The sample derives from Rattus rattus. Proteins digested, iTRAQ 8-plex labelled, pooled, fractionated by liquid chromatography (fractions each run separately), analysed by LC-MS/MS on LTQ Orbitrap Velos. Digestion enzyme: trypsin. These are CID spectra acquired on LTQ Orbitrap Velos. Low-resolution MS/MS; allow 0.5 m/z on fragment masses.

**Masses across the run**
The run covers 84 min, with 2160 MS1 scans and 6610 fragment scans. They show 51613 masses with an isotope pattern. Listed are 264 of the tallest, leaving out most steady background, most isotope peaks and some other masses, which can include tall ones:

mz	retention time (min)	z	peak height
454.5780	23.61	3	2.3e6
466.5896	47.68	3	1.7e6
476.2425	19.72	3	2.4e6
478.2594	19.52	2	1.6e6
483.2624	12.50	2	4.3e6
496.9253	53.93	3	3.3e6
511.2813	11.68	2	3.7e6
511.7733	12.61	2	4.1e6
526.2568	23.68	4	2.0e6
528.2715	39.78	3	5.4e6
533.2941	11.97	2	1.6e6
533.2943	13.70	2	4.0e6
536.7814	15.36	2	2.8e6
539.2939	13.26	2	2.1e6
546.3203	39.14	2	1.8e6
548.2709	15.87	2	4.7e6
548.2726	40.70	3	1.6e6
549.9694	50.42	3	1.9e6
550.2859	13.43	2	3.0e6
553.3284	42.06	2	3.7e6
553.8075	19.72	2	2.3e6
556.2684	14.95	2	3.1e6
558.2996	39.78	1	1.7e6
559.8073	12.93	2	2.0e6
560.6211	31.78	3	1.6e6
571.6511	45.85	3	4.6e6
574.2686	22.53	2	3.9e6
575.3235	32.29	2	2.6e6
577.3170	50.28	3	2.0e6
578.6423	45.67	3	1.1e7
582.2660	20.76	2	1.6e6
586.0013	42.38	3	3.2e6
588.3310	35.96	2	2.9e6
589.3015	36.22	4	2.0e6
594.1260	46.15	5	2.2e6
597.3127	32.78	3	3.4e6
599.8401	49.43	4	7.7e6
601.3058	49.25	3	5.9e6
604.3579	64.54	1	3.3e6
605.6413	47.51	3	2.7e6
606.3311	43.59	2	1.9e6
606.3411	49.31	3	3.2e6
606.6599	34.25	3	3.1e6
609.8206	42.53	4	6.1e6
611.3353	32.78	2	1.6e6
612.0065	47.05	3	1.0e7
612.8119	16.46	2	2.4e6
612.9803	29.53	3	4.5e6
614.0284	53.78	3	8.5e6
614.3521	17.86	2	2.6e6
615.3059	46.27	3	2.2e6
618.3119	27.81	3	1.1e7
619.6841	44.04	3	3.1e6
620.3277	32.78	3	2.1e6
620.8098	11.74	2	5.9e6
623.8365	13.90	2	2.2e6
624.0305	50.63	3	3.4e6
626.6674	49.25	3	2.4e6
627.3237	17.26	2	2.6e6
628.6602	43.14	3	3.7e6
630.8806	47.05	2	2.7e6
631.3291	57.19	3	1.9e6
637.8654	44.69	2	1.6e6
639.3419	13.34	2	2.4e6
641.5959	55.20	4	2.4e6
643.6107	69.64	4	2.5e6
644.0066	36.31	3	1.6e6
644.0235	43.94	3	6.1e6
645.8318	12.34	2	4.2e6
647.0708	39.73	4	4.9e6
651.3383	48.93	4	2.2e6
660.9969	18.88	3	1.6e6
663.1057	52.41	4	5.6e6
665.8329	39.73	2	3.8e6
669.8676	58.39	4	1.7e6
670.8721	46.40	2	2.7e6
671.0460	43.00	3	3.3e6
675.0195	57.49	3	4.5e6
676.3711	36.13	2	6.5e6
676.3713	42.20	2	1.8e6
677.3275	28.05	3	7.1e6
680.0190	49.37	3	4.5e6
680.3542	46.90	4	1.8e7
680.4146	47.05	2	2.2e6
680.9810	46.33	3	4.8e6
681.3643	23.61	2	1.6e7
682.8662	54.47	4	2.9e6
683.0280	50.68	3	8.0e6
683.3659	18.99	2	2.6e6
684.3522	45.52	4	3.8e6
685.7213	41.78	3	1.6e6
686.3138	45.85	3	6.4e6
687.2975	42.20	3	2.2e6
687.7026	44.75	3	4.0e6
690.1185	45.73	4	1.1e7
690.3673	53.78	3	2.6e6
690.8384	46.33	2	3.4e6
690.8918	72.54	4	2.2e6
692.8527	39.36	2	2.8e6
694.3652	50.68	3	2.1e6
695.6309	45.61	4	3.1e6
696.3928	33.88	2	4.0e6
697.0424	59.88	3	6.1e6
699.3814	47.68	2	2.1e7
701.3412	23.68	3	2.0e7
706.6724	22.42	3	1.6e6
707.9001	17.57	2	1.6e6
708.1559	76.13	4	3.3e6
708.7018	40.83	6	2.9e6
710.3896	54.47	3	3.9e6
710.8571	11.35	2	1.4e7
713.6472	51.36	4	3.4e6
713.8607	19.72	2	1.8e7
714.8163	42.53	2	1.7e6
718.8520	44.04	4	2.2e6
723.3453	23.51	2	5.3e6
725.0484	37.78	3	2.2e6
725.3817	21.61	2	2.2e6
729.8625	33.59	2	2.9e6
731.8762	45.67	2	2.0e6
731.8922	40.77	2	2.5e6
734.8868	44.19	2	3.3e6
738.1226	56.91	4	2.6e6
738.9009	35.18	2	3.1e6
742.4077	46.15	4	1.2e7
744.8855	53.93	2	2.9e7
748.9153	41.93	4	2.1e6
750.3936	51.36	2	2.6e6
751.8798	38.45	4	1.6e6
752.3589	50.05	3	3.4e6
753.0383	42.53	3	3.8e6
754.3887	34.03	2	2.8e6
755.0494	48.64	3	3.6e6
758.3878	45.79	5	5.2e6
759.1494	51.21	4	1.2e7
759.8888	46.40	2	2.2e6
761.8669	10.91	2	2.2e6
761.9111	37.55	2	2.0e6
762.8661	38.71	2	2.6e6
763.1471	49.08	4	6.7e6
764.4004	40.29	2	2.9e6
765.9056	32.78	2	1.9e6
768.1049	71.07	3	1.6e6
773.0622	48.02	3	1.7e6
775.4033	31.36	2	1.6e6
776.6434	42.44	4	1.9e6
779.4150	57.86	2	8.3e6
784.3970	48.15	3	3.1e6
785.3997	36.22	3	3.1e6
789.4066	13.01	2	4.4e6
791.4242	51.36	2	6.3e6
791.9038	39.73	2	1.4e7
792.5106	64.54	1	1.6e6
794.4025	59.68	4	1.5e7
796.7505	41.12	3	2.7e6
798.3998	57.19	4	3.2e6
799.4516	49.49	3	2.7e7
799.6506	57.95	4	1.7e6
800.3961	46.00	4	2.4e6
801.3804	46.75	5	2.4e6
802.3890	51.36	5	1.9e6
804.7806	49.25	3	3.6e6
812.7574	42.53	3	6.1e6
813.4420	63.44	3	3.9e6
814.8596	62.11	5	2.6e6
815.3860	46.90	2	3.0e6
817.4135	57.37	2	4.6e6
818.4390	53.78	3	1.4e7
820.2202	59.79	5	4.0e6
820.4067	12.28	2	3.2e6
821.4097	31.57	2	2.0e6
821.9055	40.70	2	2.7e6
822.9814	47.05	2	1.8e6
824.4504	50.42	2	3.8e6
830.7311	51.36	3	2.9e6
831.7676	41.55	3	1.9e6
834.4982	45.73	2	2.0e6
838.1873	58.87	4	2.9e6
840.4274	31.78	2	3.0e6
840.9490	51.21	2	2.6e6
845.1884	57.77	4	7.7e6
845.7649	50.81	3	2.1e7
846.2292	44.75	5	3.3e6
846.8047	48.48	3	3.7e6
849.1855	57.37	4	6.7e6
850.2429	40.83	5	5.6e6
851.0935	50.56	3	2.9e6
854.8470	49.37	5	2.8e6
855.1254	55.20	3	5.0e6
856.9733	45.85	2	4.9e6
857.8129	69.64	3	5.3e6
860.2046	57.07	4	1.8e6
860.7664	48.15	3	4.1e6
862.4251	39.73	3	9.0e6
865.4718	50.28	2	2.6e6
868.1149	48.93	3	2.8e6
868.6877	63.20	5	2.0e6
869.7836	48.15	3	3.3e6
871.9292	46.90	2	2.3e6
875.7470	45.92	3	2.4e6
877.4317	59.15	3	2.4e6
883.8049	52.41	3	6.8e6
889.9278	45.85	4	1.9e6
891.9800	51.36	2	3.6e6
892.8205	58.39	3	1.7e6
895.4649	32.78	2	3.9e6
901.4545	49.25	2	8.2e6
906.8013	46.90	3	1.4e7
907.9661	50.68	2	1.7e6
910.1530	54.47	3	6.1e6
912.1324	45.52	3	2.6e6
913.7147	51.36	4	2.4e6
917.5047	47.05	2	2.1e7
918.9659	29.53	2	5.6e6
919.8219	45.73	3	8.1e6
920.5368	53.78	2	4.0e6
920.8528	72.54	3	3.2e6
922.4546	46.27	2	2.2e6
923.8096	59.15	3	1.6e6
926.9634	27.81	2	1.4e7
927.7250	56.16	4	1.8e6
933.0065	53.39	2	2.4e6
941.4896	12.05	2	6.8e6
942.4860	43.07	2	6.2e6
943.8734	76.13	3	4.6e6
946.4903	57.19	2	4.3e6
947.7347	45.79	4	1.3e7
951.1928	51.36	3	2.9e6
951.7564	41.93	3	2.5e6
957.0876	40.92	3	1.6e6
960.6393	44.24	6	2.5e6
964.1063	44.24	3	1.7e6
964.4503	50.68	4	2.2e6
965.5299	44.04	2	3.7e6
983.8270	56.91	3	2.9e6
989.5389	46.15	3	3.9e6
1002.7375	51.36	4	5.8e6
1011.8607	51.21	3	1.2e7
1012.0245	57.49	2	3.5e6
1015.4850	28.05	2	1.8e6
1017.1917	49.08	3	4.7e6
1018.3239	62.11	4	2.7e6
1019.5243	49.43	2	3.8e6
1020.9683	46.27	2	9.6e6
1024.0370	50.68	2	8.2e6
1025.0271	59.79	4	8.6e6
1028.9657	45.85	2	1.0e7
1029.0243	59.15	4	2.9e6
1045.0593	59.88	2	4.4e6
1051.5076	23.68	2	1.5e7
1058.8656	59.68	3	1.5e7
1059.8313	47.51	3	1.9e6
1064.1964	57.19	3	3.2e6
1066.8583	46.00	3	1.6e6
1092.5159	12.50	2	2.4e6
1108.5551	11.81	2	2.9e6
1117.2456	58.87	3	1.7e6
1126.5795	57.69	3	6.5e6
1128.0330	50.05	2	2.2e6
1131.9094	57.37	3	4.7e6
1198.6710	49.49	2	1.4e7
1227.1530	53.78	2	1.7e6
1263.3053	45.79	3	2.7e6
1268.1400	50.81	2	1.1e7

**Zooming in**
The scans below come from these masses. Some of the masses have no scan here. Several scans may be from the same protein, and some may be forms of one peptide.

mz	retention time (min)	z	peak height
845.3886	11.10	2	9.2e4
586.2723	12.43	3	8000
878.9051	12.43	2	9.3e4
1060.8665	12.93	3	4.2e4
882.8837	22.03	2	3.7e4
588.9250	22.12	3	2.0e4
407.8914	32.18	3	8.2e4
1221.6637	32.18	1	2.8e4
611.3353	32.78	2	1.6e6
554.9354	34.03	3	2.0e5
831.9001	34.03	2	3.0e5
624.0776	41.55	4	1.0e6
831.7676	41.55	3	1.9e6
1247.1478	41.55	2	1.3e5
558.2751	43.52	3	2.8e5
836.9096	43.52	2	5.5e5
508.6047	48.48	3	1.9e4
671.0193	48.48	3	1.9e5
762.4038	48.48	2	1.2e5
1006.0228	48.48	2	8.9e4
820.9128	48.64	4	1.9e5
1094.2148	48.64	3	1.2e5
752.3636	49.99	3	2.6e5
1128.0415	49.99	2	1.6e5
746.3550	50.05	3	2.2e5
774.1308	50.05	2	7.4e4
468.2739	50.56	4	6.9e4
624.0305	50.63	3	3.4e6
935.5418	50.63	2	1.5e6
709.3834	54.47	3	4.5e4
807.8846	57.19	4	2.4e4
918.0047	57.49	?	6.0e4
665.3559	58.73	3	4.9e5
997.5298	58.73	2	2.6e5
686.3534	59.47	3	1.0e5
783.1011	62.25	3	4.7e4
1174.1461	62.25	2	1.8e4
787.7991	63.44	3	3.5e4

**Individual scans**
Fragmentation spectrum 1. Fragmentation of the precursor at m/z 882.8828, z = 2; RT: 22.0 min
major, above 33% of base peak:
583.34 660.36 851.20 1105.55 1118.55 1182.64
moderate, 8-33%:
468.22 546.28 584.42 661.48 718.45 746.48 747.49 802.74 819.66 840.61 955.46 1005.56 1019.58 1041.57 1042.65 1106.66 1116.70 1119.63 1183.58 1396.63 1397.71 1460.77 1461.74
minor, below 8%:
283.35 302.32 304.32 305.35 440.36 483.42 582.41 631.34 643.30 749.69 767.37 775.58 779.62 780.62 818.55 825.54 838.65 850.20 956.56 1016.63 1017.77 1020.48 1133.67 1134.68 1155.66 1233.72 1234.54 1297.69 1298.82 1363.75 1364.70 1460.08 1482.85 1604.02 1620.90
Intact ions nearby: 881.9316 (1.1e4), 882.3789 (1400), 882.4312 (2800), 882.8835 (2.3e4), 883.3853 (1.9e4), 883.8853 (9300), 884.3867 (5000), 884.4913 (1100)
Labelled peaks: 546.28: y4, 660.36: y5 +N, 1019.58: y8 +PM[Oxidation]D, 1182.64: y9 +Y, 1297.69: y10 +D, 468.22: b1 +[iTRAQ8plex]-Y, 583.34: b2 +D, 746.48: b3 +Y, 1105.55: b6 +PM[Oxidation]D, 643.30: y5-NH3, 825.54: b4-H2O, 440.36: a1, 718.45: a3, 584.42: b2 iso1, 661.48: y5 iso1, 747.49: b3 iso1, 1020.48: y8 iso1, 1106.66: b6 iso1, 1183.58: y9 iso1, 1298.82: y10 iso1
Best candidate: [iTRAQ8plex]-YDYPM[Oxidation]DNPNC[Carbamidomethyl]R
Confidence: 0.99

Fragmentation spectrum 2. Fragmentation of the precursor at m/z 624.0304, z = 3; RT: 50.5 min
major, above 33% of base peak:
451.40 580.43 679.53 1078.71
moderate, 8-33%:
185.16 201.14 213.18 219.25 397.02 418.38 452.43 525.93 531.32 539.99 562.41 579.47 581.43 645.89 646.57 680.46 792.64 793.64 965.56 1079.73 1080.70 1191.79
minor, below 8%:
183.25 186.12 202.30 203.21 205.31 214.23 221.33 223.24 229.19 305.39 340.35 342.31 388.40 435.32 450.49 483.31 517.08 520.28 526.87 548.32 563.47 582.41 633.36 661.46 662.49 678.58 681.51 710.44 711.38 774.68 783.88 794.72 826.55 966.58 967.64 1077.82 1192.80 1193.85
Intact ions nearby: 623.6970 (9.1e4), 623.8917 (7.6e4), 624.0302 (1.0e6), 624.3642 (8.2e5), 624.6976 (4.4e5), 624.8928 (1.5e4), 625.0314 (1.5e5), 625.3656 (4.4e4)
Labelled peaks: 451.40: y1 +K[iTRAQ8plex], 580.43: y2 +E, 679.53: y3 +V, 340.35: y3++, 792.64: y4 +I, 397.02: y4++, 1077.82: y7 +DGI, 418.38: b1 +[iTRAQ8plex]-L, 646.57: b3 +LD, 965.56: b6 +M[Oxidation]DG, 483.31: b6++, 1078.71: b7 +I, 1191.79: b8 +I, 645.89: b9++ +V, 710.44: b10++ +E, 562.41: y2-H2O, 774.68: y4-H2O, 452.43: y1 iso1, 581.43: y2 iso1, 680.46: y3 iso1, 793.64: y4 iso1, 966.58: b6 iso1, 1079.73: b7 iso1, 1192.80: b8 iso1
Best candidate: [iTRAQ8plex]-LLDM[Oxidation]DGIIVEK[iTRAQ8plex]
Confidence: 0.99

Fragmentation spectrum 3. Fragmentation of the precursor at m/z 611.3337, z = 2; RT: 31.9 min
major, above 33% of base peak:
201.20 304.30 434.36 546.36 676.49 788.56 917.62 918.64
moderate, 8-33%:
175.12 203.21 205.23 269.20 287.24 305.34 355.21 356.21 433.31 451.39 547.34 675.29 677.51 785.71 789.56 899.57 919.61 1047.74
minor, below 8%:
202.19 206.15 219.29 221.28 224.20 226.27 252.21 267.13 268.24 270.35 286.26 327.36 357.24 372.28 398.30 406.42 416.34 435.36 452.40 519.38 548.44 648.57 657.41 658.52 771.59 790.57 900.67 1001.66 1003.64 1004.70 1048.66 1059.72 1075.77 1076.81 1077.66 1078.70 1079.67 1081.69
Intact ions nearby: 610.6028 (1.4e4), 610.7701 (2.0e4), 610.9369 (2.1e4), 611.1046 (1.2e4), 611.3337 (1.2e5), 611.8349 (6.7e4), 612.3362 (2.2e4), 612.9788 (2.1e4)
Labelled peaks: 175.12: y1 +R, 304.30: y2 +E, 433.31: y3 +E, 546.36: y4 +I, 675.29: y5 +E, 788.56: y6 +L, 434.36: b1 +[iTRAQ8plex]-E, 676.49: b3 +LE, 918.64: b5 +IE, 1047.74: b6 +E, 286.26: y2-H2O, 287.24: y2-NH3, 416.34: y3-NH3, 657.41: y5-H2O, 771.59: b4-H2O, 406.42: a1, 519.38: a2, 648.57: a3, 435.36: b1 iso1, 677.51: b3 iso1, 919.61: b5 iso1, 1048.66: b6 iso1
Best candidate: [iTRAQ8plex]-ELEIEER
Confidence: 0.99

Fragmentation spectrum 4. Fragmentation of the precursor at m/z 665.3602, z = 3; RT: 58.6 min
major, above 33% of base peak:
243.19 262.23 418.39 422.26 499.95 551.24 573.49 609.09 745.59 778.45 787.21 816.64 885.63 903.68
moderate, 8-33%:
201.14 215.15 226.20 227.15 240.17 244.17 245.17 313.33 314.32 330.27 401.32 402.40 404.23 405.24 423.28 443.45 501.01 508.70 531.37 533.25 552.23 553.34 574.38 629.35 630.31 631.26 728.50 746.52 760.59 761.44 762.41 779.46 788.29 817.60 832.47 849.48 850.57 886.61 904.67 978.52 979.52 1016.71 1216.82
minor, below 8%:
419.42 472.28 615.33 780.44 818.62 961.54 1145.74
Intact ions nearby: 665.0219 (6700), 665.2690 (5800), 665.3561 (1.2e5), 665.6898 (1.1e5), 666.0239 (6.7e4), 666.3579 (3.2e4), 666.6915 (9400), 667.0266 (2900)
Labelled peaks: 262.23: y2 +SR, 422.26: y3 +C[Carbamidomethyl], 551.24: y4 +E, 778.45: y6 +LN, 849.48: y7 +A, 978.52: y8 +E, 418.39: b1 +[iTRAQ8plex]-I, 531.37: b2 +L, 745.59: b4 +DV, 816.64: b5 +A, 903.68: b6 +S, 1016.71: b7 +L, 1145.74: b8 +E, 573.49: b8++, 1216.82: b9 +A, 609.09: b9++, 787.21: b12++ +LNE, 404.23: y3-H2O, 533.25: y4-H2O, 761.44: y6-NH3, 832.47: y7-NH3, 961.54: y8-NH3, 885.63: b6-H2O, 499.95: b7-H2O++, 419.42: b1 iso1, 423.28: y3 iso1, 552.23: y4 iso1, 746.52: b4 iso1, 762.41: y6-NH3 iso1, 779.46: y6 iso1, 817.60: b5 iso1, 850.57: y7 iso1, 886.61: b6-H2O iso1, 904.67: b6 iso1, 979.52: y8 iso1
Best candidate: [iTRAQ8plex]-ILDVASLEALNEC[Carbamidomethyl]SR
Confidence: 0.90

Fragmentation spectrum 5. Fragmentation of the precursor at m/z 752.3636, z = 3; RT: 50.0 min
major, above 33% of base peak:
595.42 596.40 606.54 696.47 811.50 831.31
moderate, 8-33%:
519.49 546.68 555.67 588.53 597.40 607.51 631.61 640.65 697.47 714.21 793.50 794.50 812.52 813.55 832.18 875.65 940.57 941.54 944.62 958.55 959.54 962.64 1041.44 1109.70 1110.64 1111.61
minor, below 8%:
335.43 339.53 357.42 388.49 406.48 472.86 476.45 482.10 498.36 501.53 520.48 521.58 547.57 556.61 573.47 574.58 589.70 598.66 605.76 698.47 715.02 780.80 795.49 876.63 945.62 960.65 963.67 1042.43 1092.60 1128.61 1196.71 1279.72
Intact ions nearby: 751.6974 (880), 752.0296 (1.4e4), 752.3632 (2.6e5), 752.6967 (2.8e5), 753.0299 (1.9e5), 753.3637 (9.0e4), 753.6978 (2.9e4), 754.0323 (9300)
Labelled peaks: 335.43: y2 +C[Carbamidomethyl]R, 498.36: y3 +Y, 595.42: y4 +P, 696.47: y5 +T, 811.50: y6 +D, 958.55: y7 +F, 519.49: b2 +[iTRAQ8plex]-TL, 606.54: b3 +S, 875.65: b6 +PGD, 962.64: b7 +S, 1109.70: b8 +F, 555.67: b8++, 1196.71: b9 +S, 831.31: b13++, 1041.44: b16++ +PYC[Carbamidomethyl], 793.50: y6-H2O, 940.57: y7-H2O, 1128.61: y9-H2O, 501.53: b2-H2O, 588.53: b3-H2O, 944.62: b7-H2O, 546.68: b8-H2O++, 640.65: b10-H2O++, 714.21: b11-H2O++, 520.48: b2 iso1, 589.70: b3-H2O iso1, 596.40: y4 iso1, 607.51: b3 iso1, 697.47: y5 iso1, 794.50: y6-H2O iso1, 812.52: y6 iso1, 876.63: b6 iso1, 945.62: b7-H2O iso1, 959.54: y7 iso1, 963.67: b7 iso1
Best candidate: [iTRAQ8plex]-TLSPGDSFSTFDTPYC[Carbamidomethyl]R
Confidence: 0.90

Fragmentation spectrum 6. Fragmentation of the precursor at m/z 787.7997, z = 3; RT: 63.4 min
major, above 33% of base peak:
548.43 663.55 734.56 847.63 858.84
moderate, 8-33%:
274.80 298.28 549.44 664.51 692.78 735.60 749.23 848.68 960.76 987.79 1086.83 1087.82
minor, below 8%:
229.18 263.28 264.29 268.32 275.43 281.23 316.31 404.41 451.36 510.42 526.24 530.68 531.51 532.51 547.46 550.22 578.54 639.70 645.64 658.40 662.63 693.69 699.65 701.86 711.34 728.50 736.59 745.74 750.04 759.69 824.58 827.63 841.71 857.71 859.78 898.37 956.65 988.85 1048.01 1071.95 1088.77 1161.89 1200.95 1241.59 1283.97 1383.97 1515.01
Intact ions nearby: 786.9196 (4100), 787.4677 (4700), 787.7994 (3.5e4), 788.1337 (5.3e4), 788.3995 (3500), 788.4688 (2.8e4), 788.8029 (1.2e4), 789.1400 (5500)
Labelled peaks: 451.36: y1 +K[iTRAQ8plex], 548.43: y2 +P, 274.80: y2++, 663.55: y3 +D, 734.56: y4 +A, 847.63: y5 +L, 960.76: y6 +I, 1161.89: y8 +NS, 858.84: y13++, 759.69: b4, 987.79: b6 +VE, 1086.83: b7 +V, 1200.95: b8 +N, 1515.01: b11 +NSI, 1383.97: b10-H2O, 692.78: b10-H2O++, 749.23: b11-H2O++, 549.44: y2 iso1, 664.51: y3 iso1, 735.60: y4 iso1, 848.68: y5 iso1, 988.85: b6 iso1, 1087.82: b7 iso1
Best candidate: [iTRAQ8plex]-LLDLVEVNNSILADPK[iTRAQ8plex]
Confidence: 0.99

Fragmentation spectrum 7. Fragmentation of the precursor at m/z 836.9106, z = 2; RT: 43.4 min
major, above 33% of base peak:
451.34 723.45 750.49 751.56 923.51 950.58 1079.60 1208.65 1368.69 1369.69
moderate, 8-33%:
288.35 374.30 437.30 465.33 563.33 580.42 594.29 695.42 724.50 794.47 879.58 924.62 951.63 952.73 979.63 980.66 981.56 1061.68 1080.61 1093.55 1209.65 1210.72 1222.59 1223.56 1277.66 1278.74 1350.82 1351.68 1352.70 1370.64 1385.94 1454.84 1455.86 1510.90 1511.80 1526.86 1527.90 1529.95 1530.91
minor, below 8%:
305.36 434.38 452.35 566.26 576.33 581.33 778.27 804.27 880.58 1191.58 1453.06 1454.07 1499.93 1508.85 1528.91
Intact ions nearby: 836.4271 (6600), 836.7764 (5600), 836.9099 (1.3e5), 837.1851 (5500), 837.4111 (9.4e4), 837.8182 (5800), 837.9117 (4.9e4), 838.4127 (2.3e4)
Labelled peaks: 288.35: y2 +LR, 451.34: y3 +Y, 580.42: y4 +E, 750.49: y6 +GI, 879.58: y7 +E, 950.58: y8 +A, 1079.60: y9 +E, 1208.65: y10 +E, 465.33: b1 +[iTRAQ8plex]-C[Carbamidomethyl], 594.29: b2 +E, 723.45: b3 +E, 794.47: b4 +A, 923.51: b5 +E, 980.66: b6 +G, 1093.55: b7 +I, 1222.59: b8 +E, 434.38: y3-NH3, 563.33: y4-NH3, 1061.68: y9-H2O, 1191.58: y10-NH3, 576.33: b2-H2O, 437.30: a1, 566.26: a2, 695.42: a3, 452.35: y3 iso1, 581.33: y4 iso1, 724.50: b3 iso1, 751.56: y6 iso1, 880.58: y7 iso1, 924.62: b5 iso1, 951.63: y8 iso1, 981.56: b6 iso1, 1080.61: y9 iso1, 1209.65: y10 iso1, 1223.56: b8 iso1
Best candidate: [iTRAQ8plex]-C[Carbamidomethyl]EEAEGIEYLR
Confidence: 0.99

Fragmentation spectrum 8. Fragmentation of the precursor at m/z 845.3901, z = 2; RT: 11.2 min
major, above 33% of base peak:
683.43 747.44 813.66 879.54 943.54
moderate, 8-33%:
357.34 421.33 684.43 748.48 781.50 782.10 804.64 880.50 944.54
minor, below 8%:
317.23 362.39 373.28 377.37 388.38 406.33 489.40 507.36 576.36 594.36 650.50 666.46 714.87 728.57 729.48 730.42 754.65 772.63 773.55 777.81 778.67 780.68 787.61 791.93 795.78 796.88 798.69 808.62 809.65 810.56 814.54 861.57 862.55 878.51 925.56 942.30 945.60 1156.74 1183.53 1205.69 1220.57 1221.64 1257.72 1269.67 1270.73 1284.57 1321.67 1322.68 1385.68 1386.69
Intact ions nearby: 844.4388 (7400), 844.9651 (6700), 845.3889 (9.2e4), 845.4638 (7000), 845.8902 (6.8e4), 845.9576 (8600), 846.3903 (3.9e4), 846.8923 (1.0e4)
Labelled peaks: 421.33: y3 +M[Oxidation]VR, 650.50: y5 +ND, 747.44: y6 +P, 1183.53: y10, 1284.57: y11 +T, 406.33: b1 +[iTRAQ8plex]-T, 507.36: b2 +T, 594.36: b3 +S, 943.54: b6 +SM[Oxidation]D, 1269.67: b9 +PND, 489.40: b2-H2O, 576.36: b3-H2O, 925.56: b6-H2O, 748.48: y6 iso1, 944.54: b6 iso1, 1270.73: b9 iso1
Best candidate: [iTRAQ8plex]-TTSSM[Oxidation]DPNDM[Oxidation]VR
Confidence: 0.99

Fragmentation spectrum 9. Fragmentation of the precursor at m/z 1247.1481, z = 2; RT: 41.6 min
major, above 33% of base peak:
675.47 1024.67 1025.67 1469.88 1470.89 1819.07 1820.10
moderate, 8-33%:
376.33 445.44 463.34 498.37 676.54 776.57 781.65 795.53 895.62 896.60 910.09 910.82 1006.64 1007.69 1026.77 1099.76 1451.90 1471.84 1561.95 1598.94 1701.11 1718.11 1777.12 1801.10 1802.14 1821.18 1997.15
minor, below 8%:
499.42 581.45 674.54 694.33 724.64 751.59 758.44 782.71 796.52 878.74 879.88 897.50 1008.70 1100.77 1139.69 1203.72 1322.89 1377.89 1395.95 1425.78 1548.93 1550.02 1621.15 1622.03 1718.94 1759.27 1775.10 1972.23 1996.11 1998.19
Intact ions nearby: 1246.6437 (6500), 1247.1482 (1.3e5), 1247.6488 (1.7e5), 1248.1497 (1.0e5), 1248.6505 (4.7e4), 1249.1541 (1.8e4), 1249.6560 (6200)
Labelled peaks: 498.37: y4, 724.64: y6 +PE, 781.65: y7 +G, 895.62: y8 +N, 1024.67: y9 +E, 1139.69: y10 +D, 1718.11: y15, 1819.07: y16 +T, 910.09: y16++, 376.33: b1 +[iTRAQ8plex]-A, 463.34: b2 +S, 675.47: b4 +PD, 776.57: b5 +T, 1099.76: b8 +PPE, 1469.88: b11 +RVD, 1598.94: b12 +E, 1996.11: b16, 1006.64: y9-H2O, 1377.89: y12-NH3, 1801.10: y16-H2O, 445.44: b2-H2O, 758.44: b5-H2O, 1451.90: b11-H2O, 499.42: y4 iso1, 676.54: b4 iso1, 782.71: y7 iso1, 1007.69: y9-H2O iso1, 1025.67: y9 iso1, 1100.77: b8 iso1, 1470.89: b11 iso1, 1718.94: y15 iso1, 1820.10: y16 iso1, 1997.15: b16 iso1
Best candidate: [iTRAQ8plex]-ASPDTPPERVDENGPELLPR
Confidence: 0.99

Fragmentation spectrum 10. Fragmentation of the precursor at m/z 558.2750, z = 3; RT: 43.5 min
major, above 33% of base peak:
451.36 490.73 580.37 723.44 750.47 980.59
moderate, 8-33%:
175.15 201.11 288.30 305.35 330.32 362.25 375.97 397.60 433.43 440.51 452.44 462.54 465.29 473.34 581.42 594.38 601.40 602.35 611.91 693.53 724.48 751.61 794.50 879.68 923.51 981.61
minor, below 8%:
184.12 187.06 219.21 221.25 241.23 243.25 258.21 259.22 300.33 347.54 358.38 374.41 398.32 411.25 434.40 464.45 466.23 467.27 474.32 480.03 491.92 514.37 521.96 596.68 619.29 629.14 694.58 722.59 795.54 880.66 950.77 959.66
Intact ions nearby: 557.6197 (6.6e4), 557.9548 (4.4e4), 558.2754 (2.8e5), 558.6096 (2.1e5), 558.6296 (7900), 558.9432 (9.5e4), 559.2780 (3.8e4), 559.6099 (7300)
The same neutral mass as scan 7, at another charge and at about the same time. Shared peaks include scan 7's b4, b5, b6, y2, y3, y4, y6 and y7.
Labelled peaks: 175.15: y1 +R, 288.30: y2 +L, 451.36: y3 +Y, 580.37: y4 +E, 347.54: y5++ +I, 750.47: y6 +G, 375.97: y6++, 879.68: y7 +E, 440.51: y7++, 465.29: b1 +[iTRAQ8plex]-C[Carbamidomethyl], 594.38: b2 +E, 723.44: b3 +E, 362.25: b3++, 794.50: b4 +A, 923.51: b5 +E, 462.54: b5++, 980.59: b6 +G, 490.73: b6++, 611.91: b8++ +IE, 433.43: y3-H2O, 693.53: y5 or b9++, 452.44: y3 iso1, 466.23: b1 iso1, 581.42: y4 iso1, 724.48: b3 iso1, 751.61: y6 iso1, 795.54: b4 iso1, 880.66: y7 iso1, 981.61: b6 iso1
Best candidate: [iTRAQ8plex]-C[Carbamidomethyl]EEAEGIEYLR
Confidence: 0.99

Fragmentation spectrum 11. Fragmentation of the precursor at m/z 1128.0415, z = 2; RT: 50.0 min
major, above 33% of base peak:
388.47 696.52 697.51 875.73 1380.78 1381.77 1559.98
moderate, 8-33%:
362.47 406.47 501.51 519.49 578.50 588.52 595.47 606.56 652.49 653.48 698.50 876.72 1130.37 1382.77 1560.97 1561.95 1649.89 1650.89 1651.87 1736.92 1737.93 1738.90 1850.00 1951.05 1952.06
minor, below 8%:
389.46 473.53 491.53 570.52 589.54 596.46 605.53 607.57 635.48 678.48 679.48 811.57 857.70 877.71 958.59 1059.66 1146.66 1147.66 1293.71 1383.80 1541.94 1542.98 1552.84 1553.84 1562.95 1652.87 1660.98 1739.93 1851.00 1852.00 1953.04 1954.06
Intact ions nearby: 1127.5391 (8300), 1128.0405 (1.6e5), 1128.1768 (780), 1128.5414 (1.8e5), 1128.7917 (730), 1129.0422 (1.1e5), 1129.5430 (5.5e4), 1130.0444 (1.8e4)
Same neutral mass as scan 5, in a different charge state and at about the same time. Shared peaks include scan 5's b2, b3, b6, y4, y5, y6 and y7.
Labelled peaks: 595.47: y4, 696.52: y5 +T, 811.57: y6 +D, 958.59: y7 +F, 1059.66: y8 +T, 1146.66: y9 +S, 1293.71: y10 +F, 1380.78: y11 +S, 1552.84: y13 +GD, 1649.89: y14 +P, 1736.92: y15 +S, 1850.00: y16 +L, 406.47: b1 +[iTRAQ8plex]-T, 519.49: b2 +L, 606.56: b3 +S, 875.73: b6 +PGD, 1559.98: b12, 1660.98: b13 +T, 678.48: y5-H2O, 501.51: b2-H2O, 588.52: b3-H2O, 857.70: b6-H2O, 1541.94: b12-H2O, 491.53: a2, 578.50: a3 or y4-NH3, 596.46: y4 iso1, 607.57: b3 iso1, 697.51: y5 iso1, 876.72: b6 iso1, 1147.66: y9 iso1, 1381.77: y11 iso1, 1542.98: b12-H2O iso1, 1553.84: y13 iso1, 1560.97: b12 iso1, 1650.89: y14 iso1, 1737.93: y15 iso1, 1851.00: y16 iso1
Best candidate: [iTRAQ8plex]-TLSPGDSFSTFDTPYC[Carbamidomethyl]R
Confidence: 0.90

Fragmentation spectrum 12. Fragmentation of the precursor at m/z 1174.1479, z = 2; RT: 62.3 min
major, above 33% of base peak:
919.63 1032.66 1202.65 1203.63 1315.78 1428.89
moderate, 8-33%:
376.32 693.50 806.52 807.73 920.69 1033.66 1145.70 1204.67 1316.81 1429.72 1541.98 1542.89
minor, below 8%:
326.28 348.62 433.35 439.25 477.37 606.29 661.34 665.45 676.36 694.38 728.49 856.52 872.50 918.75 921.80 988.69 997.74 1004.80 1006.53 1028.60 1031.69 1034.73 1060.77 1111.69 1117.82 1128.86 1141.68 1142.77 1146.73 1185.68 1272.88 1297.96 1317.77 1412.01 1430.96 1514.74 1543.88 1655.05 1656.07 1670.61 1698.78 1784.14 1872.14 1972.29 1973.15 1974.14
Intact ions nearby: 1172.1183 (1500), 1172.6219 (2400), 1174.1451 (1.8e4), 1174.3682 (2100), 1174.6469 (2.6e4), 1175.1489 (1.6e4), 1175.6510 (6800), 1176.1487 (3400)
Labelled peaks: 606.29: y5, 1006.53: y9, 1202.65: y11 +PV, 1315.78: y12 +L, 1428.89: y13 +L, 1541.98: y14 +I, 1655.05: y15 +L, 1784.14: y16 +E, 376.32: b1 +[iTRAQ8plex]-A, 477.37: b2 +T, 693.50: b4 +SE, 806.52: b5 +L, 919.63: b6 +I, 1032.66: b7 +L, 1145.70: b8 +L, 988.69: y9-H2O, 1185.68: y11-NH3, 665.45: a4, 1004.80: a7, 1117.82: a8, 694.38: b4 iso1, 920.69: b6 iso1, 1033.66: b7 iso1, 1146.73: b8 iso1, 1203.63: y11 iso1, 1316.81: y12 iso1, 1429.72: y13 iso1, 1542.89: y14 iso1, 1656.07: y15 iso1
Best candidate: [iTRAQ8plex]-ATSELILLPVTGLEC[Carbamidomethyl]VGDR
Confidence: 0.99

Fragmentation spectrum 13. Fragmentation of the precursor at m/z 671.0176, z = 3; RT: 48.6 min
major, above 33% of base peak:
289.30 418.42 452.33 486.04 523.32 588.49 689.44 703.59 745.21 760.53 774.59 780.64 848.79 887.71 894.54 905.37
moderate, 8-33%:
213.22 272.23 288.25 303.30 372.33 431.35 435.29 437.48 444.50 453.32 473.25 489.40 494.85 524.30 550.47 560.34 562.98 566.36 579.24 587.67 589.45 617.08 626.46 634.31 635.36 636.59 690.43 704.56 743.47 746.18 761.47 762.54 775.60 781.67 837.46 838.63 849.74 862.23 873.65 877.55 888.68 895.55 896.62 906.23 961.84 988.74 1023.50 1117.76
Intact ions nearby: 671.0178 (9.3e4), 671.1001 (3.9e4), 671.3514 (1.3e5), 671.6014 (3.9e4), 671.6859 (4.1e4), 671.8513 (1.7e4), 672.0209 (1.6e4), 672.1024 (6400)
Labelled peaks: 289.30: y2 +NR, 452.33: y3 +Y, 523.32: y4 +A, 837.46: y7 +GQE, 894.54: y8 +G, 1023.50: y9 +E, 562.98: y10++ +T, 418.42: b1 +[iTRAQ8plex]-L, 489.40: b2 +A, 588.49: b3 +V, 703.59: b4 +D, 774.59: b5 +A, 887.71: b6 +L, 988.74: b7 +T, 1117.76: b8 +E, 745.21: b12++, 780.64: b13++ +A, 862.23: b14++ +Y, 272.23: y2-NH3, 435.29: y3-NH3, 550.47: b8-H2O++, 453.32: y3 iso1, 524.30: y4 iso1, 589.45: b3 iso1, 704.56: b4 iso1, 775.60: b5 iso1, 838.63: y7 iso1, 888.68: b6 iso1, 895.55: y8 iso1
Best candidate: [iTRAQ8plex]-LAVDALTEGGQEAYNR
Confidence: 0.99

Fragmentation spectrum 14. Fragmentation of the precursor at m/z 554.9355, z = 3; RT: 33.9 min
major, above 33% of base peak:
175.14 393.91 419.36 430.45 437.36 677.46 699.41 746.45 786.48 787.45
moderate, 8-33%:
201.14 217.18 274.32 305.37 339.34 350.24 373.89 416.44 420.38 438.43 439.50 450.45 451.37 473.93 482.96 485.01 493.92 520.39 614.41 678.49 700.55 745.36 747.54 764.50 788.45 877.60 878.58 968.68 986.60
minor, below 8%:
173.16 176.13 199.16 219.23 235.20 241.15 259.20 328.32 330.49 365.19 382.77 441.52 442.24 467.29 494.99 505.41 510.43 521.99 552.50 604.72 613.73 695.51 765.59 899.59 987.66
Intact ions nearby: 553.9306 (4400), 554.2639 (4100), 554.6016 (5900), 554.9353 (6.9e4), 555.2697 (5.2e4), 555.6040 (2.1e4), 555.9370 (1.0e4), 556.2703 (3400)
Labelled peaks: 175.14: y1 +R, 274.32: y2 +V, 437.36: y3 +Y, 219.23: y3++, 552.50: y4 +D, 699.41: y5 +M[Oxidation], 350.24: y5++, 786.48: y6 +S, 393.91: y6++, 899.59: y7 +L, 450.45: y7++, 986.60: y8 +S, 493.92: y8++, 419.36: b1 +[iTRAQ8plex]-N, 677.46: b3 +EE, 339.34: b3++, 764.50: b4 +S, 877.60: b5 +L, 482.96: b6++ +S, 695.51: b9++ +M[Oxidation]DY, 441.52: y7-H2O++, 485.01: y8-H2O++, 746.45: b4-H2O, 430.45: b5-H2O++, 473.93: b6-H2O++, 520.39: a2, 438.43: y3 iso1, 678.49: b3 iso1, 700.55: y5 iso1, 747.54: b4-H2O iso1, 765.59: b4 iso1, 787.45: y6 iso1, 878.58: b5 iso1, 987.66: y8 iso1
Best candidate: [iTRAQ8plex]-NEESLSM[Oxidation]DYVR
Confidence: 0.99

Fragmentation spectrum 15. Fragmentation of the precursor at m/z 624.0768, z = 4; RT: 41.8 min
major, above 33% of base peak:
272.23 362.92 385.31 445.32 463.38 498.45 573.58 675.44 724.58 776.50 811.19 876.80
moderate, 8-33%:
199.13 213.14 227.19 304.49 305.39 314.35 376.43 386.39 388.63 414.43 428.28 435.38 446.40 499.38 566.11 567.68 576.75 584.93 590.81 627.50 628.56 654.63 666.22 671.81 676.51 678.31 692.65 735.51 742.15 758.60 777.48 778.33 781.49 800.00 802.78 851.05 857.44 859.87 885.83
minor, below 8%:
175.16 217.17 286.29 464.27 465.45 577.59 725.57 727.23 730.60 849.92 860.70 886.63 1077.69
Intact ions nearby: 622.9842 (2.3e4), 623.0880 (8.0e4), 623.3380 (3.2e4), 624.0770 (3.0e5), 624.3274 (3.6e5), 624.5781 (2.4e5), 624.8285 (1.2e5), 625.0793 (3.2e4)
The same neutral mass as scan 9, in a different charge state and at about the same time. Shared peaks include that scan's b1, b2, b4, b5, y4, y6 and y7.
Labelled peaks: 175.16: y1 +R, 272.23: y2 +P, 385.31: y3 +L, 498.45: y4 +L, 627.50: y5 +E, 314.35: y5++, 724.58: y6 +P, 362.92: y6++, 781.49: y7 +G, 811.19: y14++, 859.87: y15++ +P, 573.58: y15+++, 376.43: b1 +[iTRAQ8plex]-A, 463.38: b2 +S, 675.44: b4 +PD, 776.50: b5 +T, 735.51: b11++, 800.00: b12++ +E, 885.83: b14++ +NG, 445.32: b2-H2O, 435.38: a2, 386.39: y3 iso1, 446.40: b2-H2O iso1, 464.27: b2 iso1, 499.38: y4 iso1, 676.51: b4 iso1, 725.57: y6 iso1, 777.48: b5 iso1
Best candidate: [iTRAQ8plex]-ASPDTPPERVDENGPELLPR
Confidence: 0.99

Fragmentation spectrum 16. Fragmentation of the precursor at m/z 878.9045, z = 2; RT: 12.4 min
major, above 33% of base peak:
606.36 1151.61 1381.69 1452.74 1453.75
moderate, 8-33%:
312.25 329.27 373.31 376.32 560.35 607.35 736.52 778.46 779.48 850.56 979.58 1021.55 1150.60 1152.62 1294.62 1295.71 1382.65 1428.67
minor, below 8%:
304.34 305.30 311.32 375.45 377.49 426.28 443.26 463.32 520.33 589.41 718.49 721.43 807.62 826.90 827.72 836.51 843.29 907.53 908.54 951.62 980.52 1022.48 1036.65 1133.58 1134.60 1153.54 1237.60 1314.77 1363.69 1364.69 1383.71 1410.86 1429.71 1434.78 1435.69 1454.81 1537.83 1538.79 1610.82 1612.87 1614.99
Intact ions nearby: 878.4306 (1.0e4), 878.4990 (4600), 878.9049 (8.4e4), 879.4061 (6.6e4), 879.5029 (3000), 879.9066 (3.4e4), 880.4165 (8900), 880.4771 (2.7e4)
Labelled peaks: 329.27: y3 +PGR, 443.26: y4 +N, 606.36: y5 +Y, 721.43: y6 +D, 778.46: y7 +G, 907.53: y8 +E, 1021.55: y9 +N, 1150.60: y10 +E, 1237.60: y11 +S, 1294.62: y12 +G, 1381.69: y13 +S, 376.32: b1 +[iTRAQ8plex]-A, 463.32: b2 +S, 520.33: b3 +G, 736.52: b5 +SE, 850.56: b6 +N, 979.58: b7 +E, 1036.65: b8 +G, 1151.61: b9 +D, 1314.77: b10 +Y, 1428.67: b11 +N, 311.32: y3-H2O, 312.25: y3-NH3, 426.28: y4-NH3, 1363.69: y13-H2O, 1364.69: y13-NH3, 718.49: b5-H2O, 951.62: a7, 377.49: b1 iso1, 779.48: y7 iso1, 908.54: y8 iso1, 980.52: b7 iso1, 1022.48: y9 iso1, 1152.62: b9 iso1, 1295.71: y12 iso1, 1382.65: y13 iso1, 1429.71: b11 iso1
Best candidate: [iTRAQ8plex]-ASGSENEGDYNPGR
Confidence: 0.99

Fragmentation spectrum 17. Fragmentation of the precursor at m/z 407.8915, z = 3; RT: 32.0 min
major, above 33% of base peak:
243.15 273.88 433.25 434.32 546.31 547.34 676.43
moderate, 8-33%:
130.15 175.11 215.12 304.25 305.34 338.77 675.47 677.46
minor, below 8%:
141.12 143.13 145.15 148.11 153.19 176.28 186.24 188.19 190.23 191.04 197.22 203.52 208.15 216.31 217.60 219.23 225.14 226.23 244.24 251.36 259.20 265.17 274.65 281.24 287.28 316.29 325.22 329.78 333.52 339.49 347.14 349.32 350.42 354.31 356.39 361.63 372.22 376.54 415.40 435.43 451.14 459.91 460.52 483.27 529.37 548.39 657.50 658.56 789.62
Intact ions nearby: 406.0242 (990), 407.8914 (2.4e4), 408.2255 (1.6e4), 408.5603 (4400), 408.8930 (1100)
Same neutral mass as scan 3, in a different charge state and at about the same time. Recurring here: scan 3's b1, b3, y1, y2, y3, y4 and y5.
Labelled peaks: 175.11: y1 +R, 304.25: y2 +E, 433.25: y3 +E, 546.31: y4 +I, 273.88: y4++, 675.47: y5 +E, 434.32: b1 +[iTRAQ8plex]-E, 676.43: b3 +LE, 789.62: b4 +I, 459.91: b5++ +E, 435.43: b1 iso1, 677.46: b3 iso1
Best candidate: [iTRAQ8plex]-ELEIEER
Confidence: 0.99

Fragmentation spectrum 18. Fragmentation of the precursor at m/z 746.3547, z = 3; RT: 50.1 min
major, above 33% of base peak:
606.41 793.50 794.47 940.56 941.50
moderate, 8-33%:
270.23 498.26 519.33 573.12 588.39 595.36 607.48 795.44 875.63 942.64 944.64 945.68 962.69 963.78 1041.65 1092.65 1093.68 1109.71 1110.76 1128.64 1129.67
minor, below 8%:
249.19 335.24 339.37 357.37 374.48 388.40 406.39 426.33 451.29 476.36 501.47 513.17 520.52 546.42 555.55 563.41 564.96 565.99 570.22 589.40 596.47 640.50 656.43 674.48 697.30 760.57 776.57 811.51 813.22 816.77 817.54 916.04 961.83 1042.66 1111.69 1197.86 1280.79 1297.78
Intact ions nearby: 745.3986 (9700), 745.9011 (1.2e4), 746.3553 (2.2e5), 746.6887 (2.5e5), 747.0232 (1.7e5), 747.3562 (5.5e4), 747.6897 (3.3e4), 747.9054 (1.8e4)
Against scan 11, the neutral mass is about 18.03 Da lighter. Recurring here: scan 11's b1, b3, b6 and y4. Shifted by that mass: scan 11's y6 to 793.50, y7 to 940.56, y8 to 1041.65, y9 to 1128.64.
Labelled peaks: 335.24: y2 +C[Carbamidomethyl]R, 498.26: y3 +Y, 595.36: y4 +P, 793.50: y6 +DT[Dehydrated], 940.56: y7 +F, 1041.65: y8 +T, 1128.64: y9 +S, 564.96: y9++, 406.39: b1 +[iTRAQ8plex]-T, 606.41: b3 +LS, 760.57: b5 +PG, 875.63: b6 +D, 962.69: b7 +S, 1109.71: b8 +F, 555.55: b8++, 1297.78: b10 +ST, 501.47: b2-H2O, 944.64: b7-H2O, 546.42: b8-H2O++, 640.50: b10-H2O++, 813.22: b13-H2O++, 607.48: b3 iso1, 794.47: y6 iso1, 941.50: y7 iso1, 945.68: b7-H2O iso1, 963.78: b7 iso1, 1042.66: y8 iso1, 1129.67: y9 iso1
Best candidate: [iTRAQ8plex]-TLSPGDSFSTFDT[Dehydrated]PYC[Carbamidomethyl]R
Confidence: 0.50
Other contenders: [iTRAQ8plex]-TLSPGDSFSTFD[Dehydrated]TPYC[Carbamidomethyl]R (0.25); [iTRAQ8plex]-TLSPGDSFST[Dehydrated]FDTPYC[Carbamidomethyl]R (0.10)
The fragments leave the site open.

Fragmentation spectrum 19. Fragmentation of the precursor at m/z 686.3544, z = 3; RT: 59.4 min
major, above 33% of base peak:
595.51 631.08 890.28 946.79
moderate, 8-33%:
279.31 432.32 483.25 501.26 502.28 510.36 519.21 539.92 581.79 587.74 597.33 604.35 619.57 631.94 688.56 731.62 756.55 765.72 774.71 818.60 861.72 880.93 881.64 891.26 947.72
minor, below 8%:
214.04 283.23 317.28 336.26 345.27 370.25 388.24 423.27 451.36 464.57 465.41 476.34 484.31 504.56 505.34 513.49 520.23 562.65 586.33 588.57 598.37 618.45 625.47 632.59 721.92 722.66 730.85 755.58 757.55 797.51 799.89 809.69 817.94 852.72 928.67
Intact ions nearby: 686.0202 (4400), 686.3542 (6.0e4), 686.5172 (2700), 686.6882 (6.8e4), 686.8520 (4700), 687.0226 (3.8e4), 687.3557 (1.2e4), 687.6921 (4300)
Labelled peaks: 279.31: y2 +LF, 336.26: y3 +G, 423.27: y4 +S, 510.36: y5 +S, 597.33: y6 +S, 797.51: y8 +LS, 505.34: b2 +[iTRAQ8plex]-SL, 618.45: b3 +L, 755.58: b4 +H, 595.51: b8++, 631.08: b9++ +A, 774.71: b12++ +LSS, 861.72: b14++ +SS, 890.28: b15++ +G, 946.79: b16++ +L, 765.72: b12-H2O++, 880.93: b15-H2O++, 598.37: y6 iso1
Best candidate: [iTRAQ8plex]-SLLHGDFDALSSSSGLF
Confidence: 0.99

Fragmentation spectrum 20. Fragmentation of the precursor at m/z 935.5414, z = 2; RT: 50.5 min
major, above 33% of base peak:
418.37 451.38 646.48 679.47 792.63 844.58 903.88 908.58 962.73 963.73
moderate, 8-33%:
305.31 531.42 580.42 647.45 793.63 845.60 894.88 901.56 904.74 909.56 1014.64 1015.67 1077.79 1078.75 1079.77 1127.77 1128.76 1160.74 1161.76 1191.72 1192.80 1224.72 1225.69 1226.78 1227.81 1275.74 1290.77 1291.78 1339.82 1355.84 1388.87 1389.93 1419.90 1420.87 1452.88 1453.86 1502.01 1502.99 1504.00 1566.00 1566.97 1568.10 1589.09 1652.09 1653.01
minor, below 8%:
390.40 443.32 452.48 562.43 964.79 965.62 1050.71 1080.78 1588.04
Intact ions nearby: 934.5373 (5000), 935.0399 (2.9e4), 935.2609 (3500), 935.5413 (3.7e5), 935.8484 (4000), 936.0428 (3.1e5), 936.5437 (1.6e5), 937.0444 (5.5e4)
The same neutral mass as scan 2, in a different charge state and at about the same time. Shared peaks include that scan's b6, b7, b8, y1, y2, y3, y4 and y7.
Labelled peaks: 451.38: y1 +K[iTRAQ8plex], 580.42: y2 +E, 679.47: y3 +V, 792.63: y4 +I, 962.73: y6 +GI, 1077.79: y7 +D, 1224.72: y8 +M[Oxidation], 1339.82: y9 +D, 1452.88: y10 +L, 418.37: b1 +[iTRAQ8plex]-L, 531.42: b2 +L, 646.48: b3 +D, 908.58: b5 +M[Oxidation]D, 965.62: b6 +G, 1078.75: b7 +I, 1191.72: b8 +I, 1290.77: b9 +V, 1419.90: b10 +E, 562.43: y2-H2O, 390.40: a1, 1050.71: a7, 452.48: y1 iso1, 647.45: b3 iso1, 909.56: b5 iso1, 963.73: y6 iso1, 1079.77: b7 iso1, 1192.80: b8 iso1, 1225.69: y8 iso1, 1291.78: b9 iso1, 1420.87: b10 iso1, 1453.86: y10 iso1
Best candidate: [iTRAQ8plex]-LLDM[Oxidation]DGIIVEK[iTRAQ8plex]
Confidence: 0.99

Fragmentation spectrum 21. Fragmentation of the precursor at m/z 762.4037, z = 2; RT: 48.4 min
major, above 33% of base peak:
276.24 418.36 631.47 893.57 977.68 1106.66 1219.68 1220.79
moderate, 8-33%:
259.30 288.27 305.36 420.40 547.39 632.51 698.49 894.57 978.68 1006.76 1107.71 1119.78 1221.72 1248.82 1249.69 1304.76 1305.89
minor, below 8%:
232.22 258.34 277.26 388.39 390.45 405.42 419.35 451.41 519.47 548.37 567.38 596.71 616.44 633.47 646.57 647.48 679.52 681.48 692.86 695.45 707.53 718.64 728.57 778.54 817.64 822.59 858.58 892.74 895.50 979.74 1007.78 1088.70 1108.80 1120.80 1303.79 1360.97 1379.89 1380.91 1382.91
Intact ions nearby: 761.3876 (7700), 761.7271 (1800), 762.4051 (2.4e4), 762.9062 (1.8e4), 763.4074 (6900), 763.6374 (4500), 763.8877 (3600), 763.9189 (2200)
Labelled peaks: 276.24: y2 +TR, 405.42: y3 +E, 631.47: y5 +LL, 817.64: y7 +AD, 977.68: y8 +C[Carbamidomethyl], 1106.66: y9 +E, 418.36: b1 +[iTRAQ8plex]-L, 547.39: b2 +E, 707.53: b3 +C[Carbamidomethyl], 778.54: b4 +A, 893.57: b5 +D, 1006.76: b6 +L, 1119.78: b7 +L, 1248.82: b8 +E, 258.34: y2-H2O, 259.30: y2-NH3, 388.39: y3-NH3, 728.57: y6-H2O, 1088.70: y9-H2O, 390.45: a1, 519.47: a2, 679.52: a3, 419.35: b1 iso1, 548.37: b2 iso1, 632.51: y5 iso1, 894.57: b5 iso1, 978.68: y8 iso1, 1007.78: b6 iso1, 1107.71: y9 iso1, 1120.80: b7 iso1, 1249.69: b8 iso1
Best candidate: [iTRAQ8plex]-LEC[Carbamidomethyl]ADLLETR
Confidence: 0.99

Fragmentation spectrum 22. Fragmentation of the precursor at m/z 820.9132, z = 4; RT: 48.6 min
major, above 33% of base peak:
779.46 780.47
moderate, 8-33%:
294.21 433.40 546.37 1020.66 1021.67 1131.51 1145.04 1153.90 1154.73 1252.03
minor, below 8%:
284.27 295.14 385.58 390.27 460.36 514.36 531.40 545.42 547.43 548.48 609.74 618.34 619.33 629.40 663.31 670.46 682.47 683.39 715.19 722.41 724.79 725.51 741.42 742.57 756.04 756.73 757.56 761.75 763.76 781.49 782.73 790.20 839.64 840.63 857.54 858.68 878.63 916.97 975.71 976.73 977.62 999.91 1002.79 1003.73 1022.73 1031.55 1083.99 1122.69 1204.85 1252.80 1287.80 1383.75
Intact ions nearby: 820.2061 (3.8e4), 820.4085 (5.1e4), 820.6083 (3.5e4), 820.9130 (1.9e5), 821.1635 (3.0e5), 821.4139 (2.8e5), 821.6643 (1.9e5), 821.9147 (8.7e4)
Labelled peaks: 682.47: y6, 779.46: y7 +P, 878.63: y8 +V, 975.71: y9 +P, 1131.51: y21++, 433.40: b1 +[iTRAQ8plex]-Q, 546.37: b2 +L, 756.73: b4 +PI, 857.54: b5 +T, 1020.66: b6 +Y, 1204.85: b8 +PS, 1153.90: b18++, 1252.03: b20++ +PV, 839.64: b5-H2O, 1145.04: b18-H2O++ or b18-NH3++, 547.43: b2 iso1, 757.56: b4 iso1, 780.47: y7 iso1, 858.68: b5 iso1, 976.73: y9 iso1
Best candidate: [iTRAQ8plex]-QLPITYPSAEEDLASRDDPVPSAM[Oxidation]TTR
Confidence: 0.99

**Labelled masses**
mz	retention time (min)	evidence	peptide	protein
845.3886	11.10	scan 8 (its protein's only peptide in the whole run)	[iTRAQ8plex]-TTSSM[Oxidation]DPNDM[Oxidation]VR	Mark1 (rests on one peptide)
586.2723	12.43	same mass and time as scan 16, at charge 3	[iTRAQ8plex]-ASGSENEGDYNPGR	Top2b
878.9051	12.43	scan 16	[iTRAQ8plex]-ASGSENEGDYNPGR	Top2b
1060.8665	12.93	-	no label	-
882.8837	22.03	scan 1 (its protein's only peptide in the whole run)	[iTRAQ8plex]-YDYPM[Oxidation]DNPNC[Carbamidomethyl]R	Pi4k2a (rests on one peptide)
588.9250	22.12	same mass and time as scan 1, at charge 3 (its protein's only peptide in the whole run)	[iTRAQ8plex]-YDYPM[Oxidation]DNPNC[Carbamidomethyl]R	Pi4k2a (rests on one peptide)
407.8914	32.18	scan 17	[iTRAQ8plex]-ELEIEER	Eif3a
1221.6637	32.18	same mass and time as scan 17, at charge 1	[iTRAQ8plex]-ELEIEER	Eif3a
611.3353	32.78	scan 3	[iTRAQ8plex]-ELEIEER	Eif3a
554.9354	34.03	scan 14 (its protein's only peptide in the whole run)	[iTRAQ8plex]-NEESLSM[Oxidation]DYVR	Vps13a (rests on one peptide)
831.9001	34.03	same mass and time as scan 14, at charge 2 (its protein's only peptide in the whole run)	[iTRAQ8plex]-NEESLSM[Oxidation]DYVR	Vps13a (rests on one peptide)
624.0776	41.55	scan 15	[iTRAQ8plex]-ASPDTPPERVDENGPELLPR	Gcn1
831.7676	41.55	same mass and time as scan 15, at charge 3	[iTRAQ8plex]-ASPDTPPERVDENGPELLPR	Gcn1
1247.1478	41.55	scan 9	[iTRAQ8plex]-ASPDTPPERVDENGPELLPR	Gcn1
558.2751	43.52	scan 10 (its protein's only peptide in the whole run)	[iTRAQ8plex]-C[Carbamidomethyl]EEAEGIEYLR	Rap1gap2 (rests on one peptide)
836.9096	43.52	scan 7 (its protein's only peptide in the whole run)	[iTRAQ8plex]-C[Carbamidomethyl]EEAEGIEYLR	Rap1gap2 (rests on one peptide)
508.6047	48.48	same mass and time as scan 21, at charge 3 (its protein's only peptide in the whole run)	[iTRAQ8plex]-LEC[Carbamidomethyl]ADLLETR	Dars2 (rests on one peptide)
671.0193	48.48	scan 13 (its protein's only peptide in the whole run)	[iTRAQ8plex]-LAVDALTEGGQEAYNR	Fam83h (rests on one peptide)
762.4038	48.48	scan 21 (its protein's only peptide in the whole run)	[iTRAQ8plex]-LEC[Carbamidomethyl]ADLLETR	Dars2 (rests on one peptide)
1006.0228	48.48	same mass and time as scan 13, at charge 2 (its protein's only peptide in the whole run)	[iTRAQ8plex]-LAVDALTEGGQEAYNR	Fam83h (rests on one peptide)
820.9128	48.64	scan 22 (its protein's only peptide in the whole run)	[iTRAQ8plex]-QLPITYPSAEEDLASRDDPVPSAM[Oxidation]TTR	Phc3 (rests on one peptide)
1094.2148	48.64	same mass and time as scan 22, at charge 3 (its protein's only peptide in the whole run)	[iTRAQ8plex]-QLPITYPSAEEDLASRDDPVPSAM[Oxidation]TTR	Phc3 (rests on one peptide)
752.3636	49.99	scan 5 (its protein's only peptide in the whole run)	[iTRAQ8plex]-TLSPGDSFSTFDTPYC[Carbamidomethyl]R	Nit2 (rests on one peptide)
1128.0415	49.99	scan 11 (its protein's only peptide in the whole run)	[iTRAQ8plex]-TLSPGDSFSTFDTPYC[Carbamidomethyl]R	Nit2 (rests on one peptide)
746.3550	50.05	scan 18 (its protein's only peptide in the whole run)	[iTRAQ8plex]-TLSPGDSFSTFDT[Dehydrated]PYC[Carbamidomethyl]R (site uncertain)	Nit2 (rests on one peptide)
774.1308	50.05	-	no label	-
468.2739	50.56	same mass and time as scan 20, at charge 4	[iTRAQ8plex]-LLDM[Oxidation]DGIIVEK[iTRAQ8plex]	Eif3a
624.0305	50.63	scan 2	[iTRAQ8plex]-LLDM[Oxidation]DGIIVEK[iTRAQ8plex]	Eif3a
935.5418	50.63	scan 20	[iTRAQ8plex]-LLDM[Oxidation]DGIIVEK[iTRAQ8plex]	Eif3a
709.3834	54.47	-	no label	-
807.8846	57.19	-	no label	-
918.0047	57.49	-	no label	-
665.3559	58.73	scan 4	[iTRAQ8plex]-ILDVASLEALNEC[Carbamidomethyl]SR	Gcn1
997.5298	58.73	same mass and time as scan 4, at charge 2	[iTRAQ8plex]-ILDVASLEALNEC[Carbamidomethyl]SR	Gcn1
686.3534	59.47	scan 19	[iTRAQ8plex]-SLLHGDFDALSSSSGLF	Slc3a2
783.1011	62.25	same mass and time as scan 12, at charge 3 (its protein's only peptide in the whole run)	[iTRAQ8plex]-ATSELILLPVTGLEC[Carbamidomethyl]VGDR	Wdr6 (rests on one peptide)
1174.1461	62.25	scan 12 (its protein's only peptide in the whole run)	[iTRAQ8plex]-ATSELILLPVTGLEC[Carbamidomethyl]VGDR	Wdr6 (rests on one peptide)
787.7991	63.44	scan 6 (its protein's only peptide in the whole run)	[iTRAQ8plex]-LLDLVEVNNSILADPK[iTRAQ8plex]	Mtfmt (rests on one peptide)

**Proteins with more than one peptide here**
- Scans 2, 3, 17 and 20: 2 peptides of Eukaryotic translation initiation factor 3 subunit A (Eif3a, Q1JU68, Rattus norvegicus). These scans cover residues 341-351 and 862-868 of its 1354 residues.
- Scans 4, 9 and 15: 2 peptides of Stalled ribosome sensor GCN1 (Gcn1, F1LRI5, Rattus norvegicus). These scans cover residues 1018-1037 and 2635-2649 of its 2671 residues.